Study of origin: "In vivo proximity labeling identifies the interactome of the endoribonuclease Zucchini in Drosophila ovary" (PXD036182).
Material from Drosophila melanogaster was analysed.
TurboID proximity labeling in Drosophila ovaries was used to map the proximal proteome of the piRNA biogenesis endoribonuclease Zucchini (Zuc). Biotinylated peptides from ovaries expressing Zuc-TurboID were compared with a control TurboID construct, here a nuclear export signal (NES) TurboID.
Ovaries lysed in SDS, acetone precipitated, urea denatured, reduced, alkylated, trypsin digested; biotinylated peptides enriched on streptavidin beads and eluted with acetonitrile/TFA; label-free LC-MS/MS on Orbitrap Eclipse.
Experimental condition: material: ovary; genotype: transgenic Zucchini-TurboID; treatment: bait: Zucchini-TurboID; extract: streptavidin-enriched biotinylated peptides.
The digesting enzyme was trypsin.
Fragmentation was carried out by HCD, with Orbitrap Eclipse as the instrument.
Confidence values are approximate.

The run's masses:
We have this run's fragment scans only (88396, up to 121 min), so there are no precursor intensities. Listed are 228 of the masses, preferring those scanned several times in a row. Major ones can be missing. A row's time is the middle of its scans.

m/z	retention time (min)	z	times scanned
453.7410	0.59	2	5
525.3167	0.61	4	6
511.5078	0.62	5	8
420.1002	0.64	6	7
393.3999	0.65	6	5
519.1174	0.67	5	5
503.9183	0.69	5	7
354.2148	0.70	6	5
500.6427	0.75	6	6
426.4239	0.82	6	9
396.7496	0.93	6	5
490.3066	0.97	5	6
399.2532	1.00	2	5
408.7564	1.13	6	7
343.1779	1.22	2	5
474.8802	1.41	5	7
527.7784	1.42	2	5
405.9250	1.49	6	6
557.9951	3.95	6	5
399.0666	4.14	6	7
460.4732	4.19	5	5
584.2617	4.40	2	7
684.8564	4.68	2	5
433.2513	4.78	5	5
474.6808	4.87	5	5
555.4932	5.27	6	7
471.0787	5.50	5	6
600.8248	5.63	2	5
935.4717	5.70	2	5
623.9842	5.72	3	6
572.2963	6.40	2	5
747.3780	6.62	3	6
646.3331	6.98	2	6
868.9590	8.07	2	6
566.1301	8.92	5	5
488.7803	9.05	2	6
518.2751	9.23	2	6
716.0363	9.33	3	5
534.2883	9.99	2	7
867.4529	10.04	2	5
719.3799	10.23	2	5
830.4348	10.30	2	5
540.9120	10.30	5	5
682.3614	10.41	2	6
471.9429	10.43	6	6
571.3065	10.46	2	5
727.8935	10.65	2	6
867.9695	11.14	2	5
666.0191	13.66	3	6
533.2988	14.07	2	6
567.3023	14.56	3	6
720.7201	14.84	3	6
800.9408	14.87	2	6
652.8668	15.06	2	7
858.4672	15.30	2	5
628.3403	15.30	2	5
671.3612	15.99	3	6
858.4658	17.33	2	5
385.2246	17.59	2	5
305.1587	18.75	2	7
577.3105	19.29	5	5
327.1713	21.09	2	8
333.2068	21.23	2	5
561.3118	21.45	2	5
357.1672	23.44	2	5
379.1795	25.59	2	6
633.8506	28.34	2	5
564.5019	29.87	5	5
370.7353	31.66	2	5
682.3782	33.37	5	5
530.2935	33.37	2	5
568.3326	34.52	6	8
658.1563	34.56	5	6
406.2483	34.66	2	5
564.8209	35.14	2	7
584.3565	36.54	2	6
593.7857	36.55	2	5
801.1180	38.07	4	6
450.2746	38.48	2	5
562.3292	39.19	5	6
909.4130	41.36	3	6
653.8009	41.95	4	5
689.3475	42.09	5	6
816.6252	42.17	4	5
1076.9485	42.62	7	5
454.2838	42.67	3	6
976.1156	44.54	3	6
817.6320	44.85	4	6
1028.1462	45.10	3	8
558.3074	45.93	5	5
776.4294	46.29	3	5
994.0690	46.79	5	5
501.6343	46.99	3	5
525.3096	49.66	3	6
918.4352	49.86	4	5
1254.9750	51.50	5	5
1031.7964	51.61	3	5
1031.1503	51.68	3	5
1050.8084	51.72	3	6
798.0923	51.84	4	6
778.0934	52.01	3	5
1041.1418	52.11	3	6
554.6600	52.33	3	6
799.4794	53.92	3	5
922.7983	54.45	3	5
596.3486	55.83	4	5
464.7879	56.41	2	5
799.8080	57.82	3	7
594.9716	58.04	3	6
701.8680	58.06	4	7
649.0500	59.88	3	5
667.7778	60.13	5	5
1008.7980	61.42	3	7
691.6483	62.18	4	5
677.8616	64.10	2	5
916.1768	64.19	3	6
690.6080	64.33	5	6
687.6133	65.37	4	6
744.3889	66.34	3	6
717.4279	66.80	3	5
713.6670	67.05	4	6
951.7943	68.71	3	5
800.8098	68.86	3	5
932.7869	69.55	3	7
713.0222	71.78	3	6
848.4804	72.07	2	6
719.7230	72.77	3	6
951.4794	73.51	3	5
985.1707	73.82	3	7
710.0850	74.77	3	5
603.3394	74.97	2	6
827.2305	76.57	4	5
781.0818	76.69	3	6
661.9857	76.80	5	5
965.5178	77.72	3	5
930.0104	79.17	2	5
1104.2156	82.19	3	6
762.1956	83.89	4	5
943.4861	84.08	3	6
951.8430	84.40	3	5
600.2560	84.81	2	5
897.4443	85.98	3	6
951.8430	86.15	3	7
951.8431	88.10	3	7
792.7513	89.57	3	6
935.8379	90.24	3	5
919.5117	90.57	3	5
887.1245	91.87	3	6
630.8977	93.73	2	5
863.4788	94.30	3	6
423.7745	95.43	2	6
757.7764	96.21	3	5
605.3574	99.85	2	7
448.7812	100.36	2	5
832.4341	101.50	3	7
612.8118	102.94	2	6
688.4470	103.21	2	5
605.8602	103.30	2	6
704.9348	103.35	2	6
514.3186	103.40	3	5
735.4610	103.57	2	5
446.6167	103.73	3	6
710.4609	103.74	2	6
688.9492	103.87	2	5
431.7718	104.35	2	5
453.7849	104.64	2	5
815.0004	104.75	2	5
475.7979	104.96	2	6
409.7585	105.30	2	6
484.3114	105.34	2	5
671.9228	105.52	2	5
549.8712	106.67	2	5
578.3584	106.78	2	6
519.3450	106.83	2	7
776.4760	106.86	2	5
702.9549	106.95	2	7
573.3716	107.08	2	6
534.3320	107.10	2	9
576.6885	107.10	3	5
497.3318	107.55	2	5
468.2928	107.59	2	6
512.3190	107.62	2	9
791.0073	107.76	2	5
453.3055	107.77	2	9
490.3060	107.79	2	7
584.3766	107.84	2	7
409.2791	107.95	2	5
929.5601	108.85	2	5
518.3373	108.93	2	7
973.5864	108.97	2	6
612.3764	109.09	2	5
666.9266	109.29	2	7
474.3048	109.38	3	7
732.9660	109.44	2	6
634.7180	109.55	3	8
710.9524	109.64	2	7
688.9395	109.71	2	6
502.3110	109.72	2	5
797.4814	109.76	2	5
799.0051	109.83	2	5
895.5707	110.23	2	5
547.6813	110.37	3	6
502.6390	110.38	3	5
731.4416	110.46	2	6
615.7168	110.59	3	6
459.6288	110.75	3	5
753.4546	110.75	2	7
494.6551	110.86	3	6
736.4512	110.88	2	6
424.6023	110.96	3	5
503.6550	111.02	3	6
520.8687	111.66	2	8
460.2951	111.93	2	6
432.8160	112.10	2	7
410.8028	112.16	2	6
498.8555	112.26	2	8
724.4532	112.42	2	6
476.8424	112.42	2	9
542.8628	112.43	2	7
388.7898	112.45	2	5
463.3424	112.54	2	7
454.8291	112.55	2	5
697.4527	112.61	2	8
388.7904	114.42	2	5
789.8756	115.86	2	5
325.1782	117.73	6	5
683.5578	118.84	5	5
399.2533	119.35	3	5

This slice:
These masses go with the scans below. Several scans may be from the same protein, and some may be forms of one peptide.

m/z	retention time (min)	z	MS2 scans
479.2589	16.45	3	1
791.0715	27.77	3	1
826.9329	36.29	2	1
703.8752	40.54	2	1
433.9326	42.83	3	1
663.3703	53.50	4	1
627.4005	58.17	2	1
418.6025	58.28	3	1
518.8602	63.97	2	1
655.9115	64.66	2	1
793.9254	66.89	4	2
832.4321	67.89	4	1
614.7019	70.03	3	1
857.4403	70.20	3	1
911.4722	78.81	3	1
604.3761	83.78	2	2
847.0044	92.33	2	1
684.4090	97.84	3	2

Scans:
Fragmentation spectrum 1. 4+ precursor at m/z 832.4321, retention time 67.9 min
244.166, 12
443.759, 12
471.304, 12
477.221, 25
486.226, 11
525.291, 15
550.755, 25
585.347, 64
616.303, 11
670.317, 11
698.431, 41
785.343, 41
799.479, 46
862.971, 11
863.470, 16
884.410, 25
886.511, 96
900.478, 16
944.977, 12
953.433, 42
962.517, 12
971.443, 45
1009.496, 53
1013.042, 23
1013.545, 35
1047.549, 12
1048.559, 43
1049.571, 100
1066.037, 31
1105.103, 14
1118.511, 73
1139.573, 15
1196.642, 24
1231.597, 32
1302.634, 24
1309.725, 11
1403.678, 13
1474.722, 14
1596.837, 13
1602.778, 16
Peak identities: y2 at 244.166; y4 at 471.304; y5 at 585.347; y6 at 698.431; y7 at 799.479; y8 at 886.511; y8(2+) at 443.759; y9 at 1049.571; y9(2+) at 525.291; y10 at 1196.642; y11 at 1309.725; y14 at 1596.837; y15(2+) at 862.971; y17(2+) at 962.517; y18(2+) at 1013.042; y19(2+) at 1048.559; y20(2+) at 1105.103; b6 at 670.317; b7 at 785.343; b8 at 884.410; b9 at 971.443; b9(2+) at 486.226; b10 at 1118.511; b11 at 1231.597; b11(2+) at 616.303; b12 at 1302.634; b13 at 1403.678; b14 at 1474.722; b15 at 1602.778; b18(2+) at 944.977; b19(2+) at 1009.496; b20(2+) at 1066.037; b21(2+) at 1139.573; b9-18 at 953.433; b9-18(2+) at 477.221; b10-18(2+) at 550.755; y15(2+)+i at 863.470; y18(2+)+i at 1013.545
Likeliest peptide: RPETADDVSFIATAQKSAELFYSTINARPK (prob. 0.99)

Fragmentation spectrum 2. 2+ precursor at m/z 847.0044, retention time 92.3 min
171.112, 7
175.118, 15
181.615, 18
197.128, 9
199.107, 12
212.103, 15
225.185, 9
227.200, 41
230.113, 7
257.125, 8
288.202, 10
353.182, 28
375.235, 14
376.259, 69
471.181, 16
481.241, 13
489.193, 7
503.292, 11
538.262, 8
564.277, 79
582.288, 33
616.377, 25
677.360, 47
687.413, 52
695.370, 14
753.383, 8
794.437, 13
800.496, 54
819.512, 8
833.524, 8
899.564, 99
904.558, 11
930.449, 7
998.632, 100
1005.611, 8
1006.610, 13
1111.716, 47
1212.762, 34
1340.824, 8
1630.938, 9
Peak identities: y1 at 175.118; y2 at 288.202; y3 at 375.235; y4 at 503.292; y5 at 616.377; y6 at 687.413; y7 at 800.496; y8 at 899.564; y9 at 998.632; y10 at 1111.716; y11 at 1212.762; y12 at 1340.824; b3 at 353.182; b4 at 481.241; b5 at 582.288; b6 at 695.370; b7 at 794.437; b5-18 at 564.277; b6-18 at 677.360; a2 at 197.128; int QT-18 at 212.103; int QT at 230.113; int QQ at 257.125
Likeliest peptide: (pyro)-QLQQTLVVIALQSLR (prob. 0.99)

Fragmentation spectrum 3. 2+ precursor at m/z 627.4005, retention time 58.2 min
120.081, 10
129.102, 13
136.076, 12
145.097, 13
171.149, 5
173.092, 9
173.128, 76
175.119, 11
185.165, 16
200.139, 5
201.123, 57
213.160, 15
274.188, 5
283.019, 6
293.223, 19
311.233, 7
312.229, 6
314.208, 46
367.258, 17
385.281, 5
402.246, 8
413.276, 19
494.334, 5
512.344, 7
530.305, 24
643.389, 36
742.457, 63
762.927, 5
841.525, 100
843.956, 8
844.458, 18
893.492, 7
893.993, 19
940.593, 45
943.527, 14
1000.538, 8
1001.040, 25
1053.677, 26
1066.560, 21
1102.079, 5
Peak identities: y1 at 175.119; y2 at 274.188; y3 at 402.246; y4 at 530.305; y5 at 643.389; y6 at 742.457; y7 at 841.525; y8 at 940.593; y9 at 1053.677; b2 at 201.123; b3 at 314.208; b4 at 413.276; b5 at 512.344; b5-18 at 494.334; a2 at 173.128; a4 at 385.281; int LV-28 at 185.165; int LV at 213.160; int LVV at 312.229
Likeliest peptide: SILVVVLQQVR (prob. 0.99)

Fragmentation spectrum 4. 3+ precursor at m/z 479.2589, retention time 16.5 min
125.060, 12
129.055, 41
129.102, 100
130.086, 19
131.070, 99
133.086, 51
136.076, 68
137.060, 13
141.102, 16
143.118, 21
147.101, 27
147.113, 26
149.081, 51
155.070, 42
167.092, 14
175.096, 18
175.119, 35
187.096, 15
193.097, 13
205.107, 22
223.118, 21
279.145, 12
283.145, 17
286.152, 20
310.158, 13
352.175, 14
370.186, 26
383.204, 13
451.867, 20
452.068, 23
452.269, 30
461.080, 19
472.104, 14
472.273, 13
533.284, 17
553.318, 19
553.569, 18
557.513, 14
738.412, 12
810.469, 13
Peak identities: y1 at 147.113; y4 at 472.273; y6(2+) at 352.175; b2(2+) at 129.102; y1-17 at 130.086
Likeliest peptide: KKIFESC(cam)APDLK (prob. 0.60)

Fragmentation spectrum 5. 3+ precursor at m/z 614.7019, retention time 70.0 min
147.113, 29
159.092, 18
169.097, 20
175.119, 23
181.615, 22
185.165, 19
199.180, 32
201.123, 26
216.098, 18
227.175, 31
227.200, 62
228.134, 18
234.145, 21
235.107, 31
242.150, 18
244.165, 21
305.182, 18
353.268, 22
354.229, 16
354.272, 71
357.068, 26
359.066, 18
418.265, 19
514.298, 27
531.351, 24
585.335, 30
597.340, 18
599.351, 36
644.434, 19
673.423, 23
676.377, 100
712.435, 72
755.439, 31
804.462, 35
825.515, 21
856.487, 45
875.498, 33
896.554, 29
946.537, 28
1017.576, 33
Peak identities: y1 at 147.113; y2 at 234.145; y3 at 305.182; y4 at 418.265; y5 at 531.351; y6 at 644.434; y7 at 804.462; y8 at 875.498; y9 at 946.537; y10 at 1017.576; b5 at 599.351; b6 at 712.435; b7 at 825.515; b8 at 896.554; y4-17(2+) at 201.123
Likeliest peptide: KTQLQILAAAC(cam)LLLASK (prob. 0.99)

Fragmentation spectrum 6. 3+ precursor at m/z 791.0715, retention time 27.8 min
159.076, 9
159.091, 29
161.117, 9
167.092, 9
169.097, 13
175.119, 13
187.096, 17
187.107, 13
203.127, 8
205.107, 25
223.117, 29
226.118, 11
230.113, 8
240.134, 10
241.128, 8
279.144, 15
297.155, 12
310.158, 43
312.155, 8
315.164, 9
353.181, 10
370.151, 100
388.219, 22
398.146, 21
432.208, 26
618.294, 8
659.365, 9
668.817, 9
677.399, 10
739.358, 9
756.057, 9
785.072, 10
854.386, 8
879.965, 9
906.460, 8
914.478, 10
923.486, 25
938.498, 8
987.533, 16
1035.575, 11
Peak identities: -
Likeliest peptide: unassigned

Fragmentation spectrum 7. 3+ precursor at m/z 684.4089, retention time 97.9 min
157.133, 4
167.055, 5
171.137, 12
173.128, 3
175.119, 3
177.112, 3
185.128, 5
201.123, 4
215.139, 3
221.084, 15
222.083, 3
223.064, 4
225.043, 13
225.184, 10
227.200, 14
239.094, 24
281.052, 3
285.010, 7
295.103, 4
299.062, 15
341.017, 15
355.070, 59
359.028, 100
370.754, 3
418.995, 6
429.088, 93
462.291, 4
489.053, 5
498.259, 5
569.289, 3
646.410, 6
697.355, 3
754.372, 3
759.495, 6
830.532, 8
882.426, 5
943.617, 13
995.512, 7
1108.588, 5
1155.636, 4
Peak identities: y4 at 462.291; y6 at 646.410; y7 at 759.495; y8 at 830.532; y9 at 943.617; b5 at 498.259; b6 at 569.289; b7 at 697.355; b8 at 754.372; b9 at 882.426; b10 at 995.512; b11 at 1108.588
Likeliest peptide: DPATLAQGQLIIALALTTLK (prob. 0.90)

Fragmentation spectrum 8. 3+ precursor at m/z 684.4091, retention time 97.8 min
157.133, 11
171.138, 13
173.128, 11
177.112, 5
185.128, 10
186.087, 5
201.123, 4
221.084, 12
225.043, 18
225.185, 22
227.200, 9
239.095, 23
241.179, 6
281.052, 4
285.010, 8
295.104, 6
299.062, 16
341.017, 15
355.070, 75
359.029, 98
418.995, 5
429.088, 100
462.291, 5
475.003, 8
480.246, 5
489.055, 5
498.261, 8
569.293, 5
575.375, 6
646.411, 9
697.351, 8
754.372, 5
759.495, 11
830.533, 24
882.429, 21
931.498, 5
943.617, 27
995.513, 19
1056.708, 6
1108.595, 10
Same precursor as scan 7 and at about the same time. Shared peaks include that scan's b9, b10, b11, y4, y6, y7, y8 and y9.
Peak identities: y4 at 462.291; y5 at 575.375; y6 at 646.411; y7 at 759.495; y8 at 830.533; y9 at 943.617; y10 at 1056.708; b6 at 569.293; b7 at 697.351; b8 at 754.372; b9 at 882.429; b10 at 995.513; b11 at 1108.595; b5-18 at 480.246
Likeliest peptide: DPATLAQGQLIIALALTTLK (prob. 0.99)

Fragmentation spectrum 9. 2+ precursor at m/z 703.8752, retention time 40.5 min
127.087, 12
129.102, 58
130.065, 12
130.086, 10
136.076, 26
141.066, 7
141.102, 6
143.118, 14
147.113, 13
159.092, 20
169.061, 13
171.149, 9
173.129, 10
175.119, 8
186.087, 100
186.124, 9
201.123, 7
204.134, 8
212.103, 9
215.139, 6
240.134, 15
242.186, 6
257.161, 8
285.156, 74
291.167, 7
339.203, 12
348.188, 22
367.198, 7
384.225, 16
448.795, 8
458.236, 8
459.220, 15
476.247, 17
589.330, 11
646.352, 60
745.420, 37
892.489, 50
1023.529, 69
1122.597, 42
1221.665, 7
Peak identities: y1 at 147.113; y2 at 204.134; y3 at 291.167; y4 at 348.188; y5 at 476.247; y6 at 589.330; y7 at 646.352; y8 at 745.420; y9 at 892.489; y10 at 1023.529; y11 at 1122.597; y12 at 1221.665; b2 at 186.087; b3 at 285.156; b4 at 384.225; y1-18 at 129.102; y1-17 at 130.086; y2-18 at 186.124; y5-18 at 458.236; y5-17 at 459.220; b2-17 at 169.061; b4-17 at 367.198; a3 at 257.161
Likeliest peptide: ANVVMFVGLQGSGK (prob. 0.99)

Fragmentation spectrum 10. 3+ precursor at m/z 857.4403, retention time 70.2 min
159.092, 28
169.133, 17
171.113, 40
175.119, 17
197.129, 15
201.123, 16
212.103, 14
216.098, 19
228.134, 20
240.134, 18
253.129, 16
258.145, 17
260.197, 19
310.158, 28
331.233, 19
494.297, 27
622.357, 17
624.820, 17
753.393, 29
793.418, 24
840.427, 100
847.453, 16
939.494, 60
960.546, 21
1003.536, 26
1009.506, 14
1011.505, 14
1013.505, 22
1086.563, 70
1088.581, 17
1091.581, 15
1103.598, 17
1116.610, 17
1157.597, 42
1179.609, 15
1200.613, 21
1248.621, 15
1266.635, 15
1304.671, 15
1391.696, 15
Peak identities: y2 at 260.197; y3 at 331.233; y4 at 494.297; y5 at 622.357; y6 at 753.393; y7 at 840.427; y8 at 939.494; y9 at 1086.563; y10 at 1157.597; y11 at 1304.671; y12 at 1391.696; y22(2+) at 1200.613; b2 at 171.113; b3 at 258.145; b12 at 1179.609; b13 at 1266.635; b3-18 at 240.134; b13-18 at 1248.621; b13-18(2+) at 624.820; int NT at 216.098
Likeliest peptide: VASSNTIVHQAASFAFVSMQYALK (prob. 0.99)

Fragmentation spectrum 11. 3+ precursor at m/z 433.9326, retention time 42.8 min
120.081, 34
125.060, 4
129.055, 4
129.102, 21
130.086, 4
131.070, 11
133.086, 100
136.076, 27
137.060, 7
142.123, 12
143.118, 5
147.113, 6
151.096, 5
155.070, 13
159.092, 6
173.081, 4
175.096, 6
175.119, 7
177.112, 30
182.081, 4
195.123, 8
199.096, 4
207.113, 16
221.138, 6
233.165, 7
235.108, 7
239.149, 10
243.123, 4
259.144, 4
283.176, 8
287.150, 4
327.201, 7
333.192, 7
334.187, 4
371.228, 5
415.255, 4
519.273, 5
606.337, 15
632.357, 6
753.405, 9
Peak identities: -
Likeliest peptide: none found

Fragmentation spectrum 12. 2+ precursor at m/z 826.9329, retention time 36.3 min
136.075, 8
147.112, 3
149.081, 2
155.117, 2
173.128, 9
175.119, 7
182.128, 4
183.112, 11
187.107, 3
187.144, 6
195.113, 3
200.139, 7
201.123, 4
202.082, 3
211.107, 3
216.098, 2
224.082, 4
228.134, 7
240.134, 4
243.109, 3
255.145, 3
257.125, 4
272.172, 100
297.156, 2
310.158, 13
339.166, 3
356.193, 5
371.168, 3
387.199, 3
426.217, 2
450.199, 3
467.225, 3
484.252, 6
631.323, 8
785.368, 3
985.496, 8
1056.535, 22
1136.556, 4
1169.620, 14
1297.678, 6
Peak identities: y1 at 175.119; y2 at 272.172; y3 at 387.199; y5 at 631.323; y6 at 985.496; y7 at 1056.535; y8 at 1169.620; y9 at 1297.678; b2 at 228.134; b3 at 356.193; b4 at 484.252; y2-17 at 255.145; b2-17 at 211.107; b3-17 at 339.166; b4-17 at 467.225; b8-17 at 1136.556; a2 at 200.139; int NQ at 243.109; int QQ at 257.125; int NQQ at 371.168; int AK(bio) at 426.217
Likeliest peptide: LNQQIAK(bio)MIDPR (prob. 0.90)

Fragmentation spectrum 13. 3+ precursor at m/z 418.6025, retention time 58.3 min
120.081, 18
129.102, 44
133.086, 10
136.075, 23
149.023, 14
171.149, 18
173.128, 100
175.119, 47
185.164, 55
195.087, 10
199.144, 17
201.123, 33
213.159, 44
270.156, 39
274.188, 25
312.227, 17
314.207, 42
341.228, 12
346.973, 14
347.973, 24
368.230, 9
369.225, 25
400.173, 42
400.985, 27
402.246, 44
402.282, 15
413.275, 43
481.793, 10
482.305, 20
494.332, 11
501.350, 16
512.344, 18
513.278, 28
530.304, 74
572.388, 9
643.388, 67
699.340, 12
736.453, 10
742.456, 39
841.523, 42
The same neutral mass as scan 3, in a different charge state and at about the same time. Shared peaks include scan 3's b5, y1, y2, y3, y4, y5, y6 and y7.
Peak identities: y1 at 175.119; y2 at 274.188; y3 at 402.246; y4 at 530.304; y5 at 643.388; y6 at 742.456; y7 at 841.523; b2 at 201.123; b3 at 314.207; b4 at 413.275; b5 at 512.344; y4-17 at 513.278; b5-18 at 494.332; a2 at 173.128; int VV-28 at 171.149; int LV-28 at 185.164; int VV at 199.144; int LV at 213.159; int LVV at 312.227
Likeliest peptide: SILVVVLQQVR (prob. 0.99)

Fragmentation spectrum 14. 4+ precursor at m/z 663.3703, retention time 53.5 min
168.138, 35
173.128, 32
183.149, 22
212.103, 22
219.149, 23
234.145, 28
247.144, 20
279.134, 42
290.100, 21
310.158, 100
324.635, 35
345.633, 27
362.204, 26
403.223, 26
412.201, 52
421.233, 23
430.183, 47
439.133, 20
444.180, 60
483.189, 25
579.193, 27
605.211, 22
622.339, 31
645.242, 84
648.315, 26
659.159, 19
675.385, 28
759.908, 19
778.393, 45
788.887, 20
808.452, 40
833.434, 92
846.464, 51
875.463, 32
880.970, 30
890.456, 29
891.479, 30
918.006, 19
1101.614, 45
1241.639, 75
Peak identities: -
Likeliest peptide: not identified

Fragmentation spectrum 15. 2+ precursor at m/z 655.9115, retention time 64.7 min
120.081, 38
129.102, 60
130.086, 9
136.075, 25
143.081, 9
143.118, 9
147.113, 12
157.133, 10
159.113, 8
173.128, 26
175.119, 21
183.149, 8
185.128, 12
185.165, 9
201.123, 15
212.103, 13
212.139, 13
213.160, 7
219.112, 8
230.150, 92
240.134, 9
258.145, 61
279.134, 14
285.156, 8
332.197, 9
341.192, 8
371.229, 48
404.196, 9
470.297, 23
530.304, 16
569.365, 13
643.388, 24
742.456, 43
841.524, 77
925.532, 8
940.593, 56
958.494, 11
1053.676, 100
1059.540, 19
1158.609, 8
Against scan 3, the neutral mass is about 57.02 Da heavier. Shared peaks include that scan's y1, y4, y5, y6, y7, y8 and y9. Shifted by that mass: that scan's b2 to 258.145, b3 to 371.229, b4 to 470.297, b5 to 569.365.
Peak identities: y1 at 175.119; y4 at 530.304; y5 at 643.388; y6 at 742.456; y7 at 841.524; y8 at 940.593; y9 at 1053.676; b2 at 258.145; b3 at 371.229; b4 at 470.297; b5 at 569.365; b2-18 at 240.134; a2 at 230.150; int LV-28 at 185.165; int LV at 213.160
Likeliest peptide: (cam)-SILVVVLQQVR (prob. 0.70)

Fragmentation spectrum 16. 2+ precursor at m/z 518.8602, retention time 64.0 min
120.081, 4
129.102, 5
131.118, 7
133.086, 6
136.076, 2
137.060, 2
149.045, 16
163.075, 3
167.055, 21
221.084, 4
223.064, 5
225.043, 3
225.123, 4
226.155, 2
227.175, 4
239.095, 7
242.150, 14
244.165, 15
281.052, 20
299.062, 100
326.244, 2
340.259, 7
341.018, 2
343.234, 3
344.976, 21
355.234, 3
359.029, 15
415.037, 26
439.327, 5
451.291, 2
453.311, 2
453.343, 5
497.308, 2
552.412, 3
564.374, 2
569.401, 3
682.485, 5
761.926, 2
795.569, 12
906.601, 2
Peak identities: y2 at 244.165; y3 at 343.234; y5 at 569.401; y6 at 682.485; y7 at 795.569; b2 at 242.150; b3 at 355.234; y1-18 at 129.102; y2-18 at 226.155; y8-17 at 906.601; b2-17 at 225.123; b4-17 at 451.291; b5-17 at 564.374
Likeliest peptide: LQLLLLVPK (prob. 0.99)

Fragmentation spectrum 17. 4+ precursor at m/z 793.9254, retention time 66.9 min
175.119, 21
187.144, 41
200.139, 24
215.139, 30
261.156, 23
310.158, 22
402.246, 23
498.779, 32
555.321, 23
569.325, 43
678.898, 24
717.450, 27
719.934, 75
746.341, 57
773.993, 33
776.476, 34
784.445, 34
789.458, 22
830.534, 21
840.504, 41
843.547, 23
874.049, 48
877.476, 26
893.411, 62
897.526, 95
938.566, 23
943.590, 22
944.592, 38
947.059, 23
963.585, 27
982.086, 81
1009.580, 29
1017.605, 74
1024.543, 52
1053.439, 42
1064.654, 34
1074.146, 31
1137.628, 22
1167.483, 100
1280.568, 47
Peak identities: y1 at 175.119; y3 at 402.246; y6 at 746.341; y7 at 893.411; y8 at 1053.439; y9 at 1167.483; y10 at 1280.568; y26(3+) at 1024.543; b2 at 215.139; b13(2+) at 719.934; b14(2+) at 776.476; b15(2+) at 840.504; b16(2+) at 897.526; b17(2+) at 947.059; a2 at 187.144; int AK at 200.139
Likeliest peptide: TIAETAKIREVLIIQNVLNC(cam)FNDDQVR (prob. 0.99)

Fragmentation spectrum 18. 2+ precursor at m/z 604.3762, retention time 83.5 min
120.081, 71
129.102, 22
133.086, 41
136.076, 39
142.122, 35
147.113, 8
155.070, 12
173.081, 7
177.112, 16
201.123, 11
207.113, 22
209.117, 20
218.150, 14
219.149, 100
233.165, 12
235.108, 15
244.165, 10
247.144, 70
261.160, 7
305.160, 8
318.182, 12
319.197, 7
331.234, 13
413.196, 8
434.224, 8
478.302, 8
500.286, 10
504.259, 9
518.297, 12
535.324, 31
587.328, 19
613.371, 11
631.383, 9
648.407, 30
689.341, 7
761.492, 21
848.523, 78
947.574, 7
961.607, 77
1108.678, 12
Peak identities: y1 at 147.113; y2 at 218.150; y3 at 331.234; y4 at 478.302; y5 at 535.324; y6 at 648.407; y7 at 761.492; y8 at 848.523; y9 at 961.607; y10 at 1108.678; b2 at 247.144; y1-18 at 129.102; y2-17 at 201.123; y5-17 at 518.297; y6-17 at 631.383; a2 at 219.149; int FL-28 at 233.165; int FL at 261.160; int LGF at 318.182; imm(F) at 120.081
Likeliest peptide: VFLSLLGFIAK (prob. 0.99)

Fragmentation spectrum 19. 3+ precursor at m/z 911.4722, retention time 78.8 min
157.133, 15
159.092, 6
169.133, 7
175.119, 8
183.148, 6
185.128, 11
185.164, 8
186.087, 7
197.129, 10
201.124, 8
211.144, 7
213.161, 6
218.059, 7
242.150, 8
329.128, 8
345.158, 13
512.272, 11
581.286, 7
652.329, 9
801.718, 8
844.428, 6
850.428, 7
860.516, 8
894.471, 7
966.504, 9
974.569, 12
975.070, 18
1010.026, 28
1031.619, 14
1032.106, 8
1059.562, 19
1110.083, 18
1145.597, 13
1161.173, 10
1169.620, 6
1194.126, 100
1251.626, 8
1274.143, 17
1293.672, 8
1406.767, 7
Peak identities: y1 at 175.119; y16(2+) at 966.504; y17(2+) at 1010.026; y18(2+) at 1059.562; y19(2+) at 1110.083; y20(2+) at 1145.597; y21(2+) at 1194.126; y22(2+) at 1274.143; b2 at 185.128; b3 at 345.158; a2 at 157.133; int AN at 186.087; int TV at 201.124; int C(cam)PA at 329.128; imm(W) at 159.092
Likeliest peptide: AIC(cam)PATVSITMSILRQWESANNLR with an M+1 precursor (prob. 0.90)

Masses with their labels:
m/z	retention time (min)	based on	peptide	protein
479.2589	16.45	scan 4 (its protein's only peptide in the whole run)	KKIFESC(cam)APDLK (uncertain)	AIMP1, if the peptide is right (rests on one peptide)
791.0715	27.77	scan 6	unknown	-
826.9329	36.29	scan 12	LNQQIAK(bio)MIDPR	Srp54k
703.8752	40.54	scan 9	ANVVMFVGLQGSGK	Srp54k
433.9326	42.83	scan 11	unknown	-
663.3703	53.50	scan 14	unknown	-
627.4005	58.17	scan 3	SILVVVLQQVR	Tti1
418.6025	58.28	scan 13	SILVVVLQQVR	Tti1
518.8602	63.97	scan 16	LQLLLLVPK	Tti1
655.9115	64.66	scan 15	(cam)-SILVVVLQQVR (uncertain)	Tti1, if the peptide is right
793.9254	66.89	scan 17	TIAETAKIREVLIIQNVLNC(cam)FNDDQVR	Capr
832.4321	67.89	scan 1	RPETADDVSFIATAQKSAELFYSTINARPK	Capr
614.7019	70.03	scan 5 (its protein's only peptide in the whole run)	KTQLQILAAAC(cam)LLLASK	CycD (rests on one peptide)
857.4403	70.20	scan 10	VASSNTIVHQAASFAFVSMQYALK	Tti1
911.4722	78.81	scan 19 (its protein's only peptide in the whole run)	AIC(cam)PATVSITMSILRQWESANNLR with an M+1 precursor	Uncharacterized protein, isoform C (M9MRV7) (rests on one peptide)
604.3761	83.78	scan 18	VFLSLLGFIAK	Tango6
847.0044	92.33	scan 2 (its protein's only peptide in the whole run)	(pyro)-QLQQTLVVIALQSLR	Uncharacterized protein, isoform C (M9MRV7) (rests on one peptide)
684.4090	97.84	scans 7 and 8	DPATLAQGQLIIALALTTLK	Tango6

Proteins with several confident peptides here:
- Scans 1 and 17: 2 peptides of Caprin homolog (Capr, Q9I7D3). These scans cover residues 194-220 and 252-281 of its 961 residues.
- Scans 2 and 19: 2 peptides of Uncharacterized protein, isoform C (CG1295, M9MRV7). These scans cover residues 276-299 and 581-595 of its 2754 residues.
- Scans 3, 10, 13 and 16: 3 peptides of Telo2 interacting protein 1 (Tti1, Q9VH80). These scans cover residues 92-102, 437-445 and 678-701 of its 1080 residues. Scan 15 may belong here too.
- Scans 7, 8 and 18: 2 peptides of Transport and Golgi organization protein 6 (Tango6, Q9VJ29). These scans cover residues 491-501 and 678-697 of its 921 residues.
- Scans 9 and 12: 2 peptides of Signal recognition particle 54 kDa protein (Srp54k, Q8T3P8). These scans cover residues 101-114 and 458-469 of its 569 residues.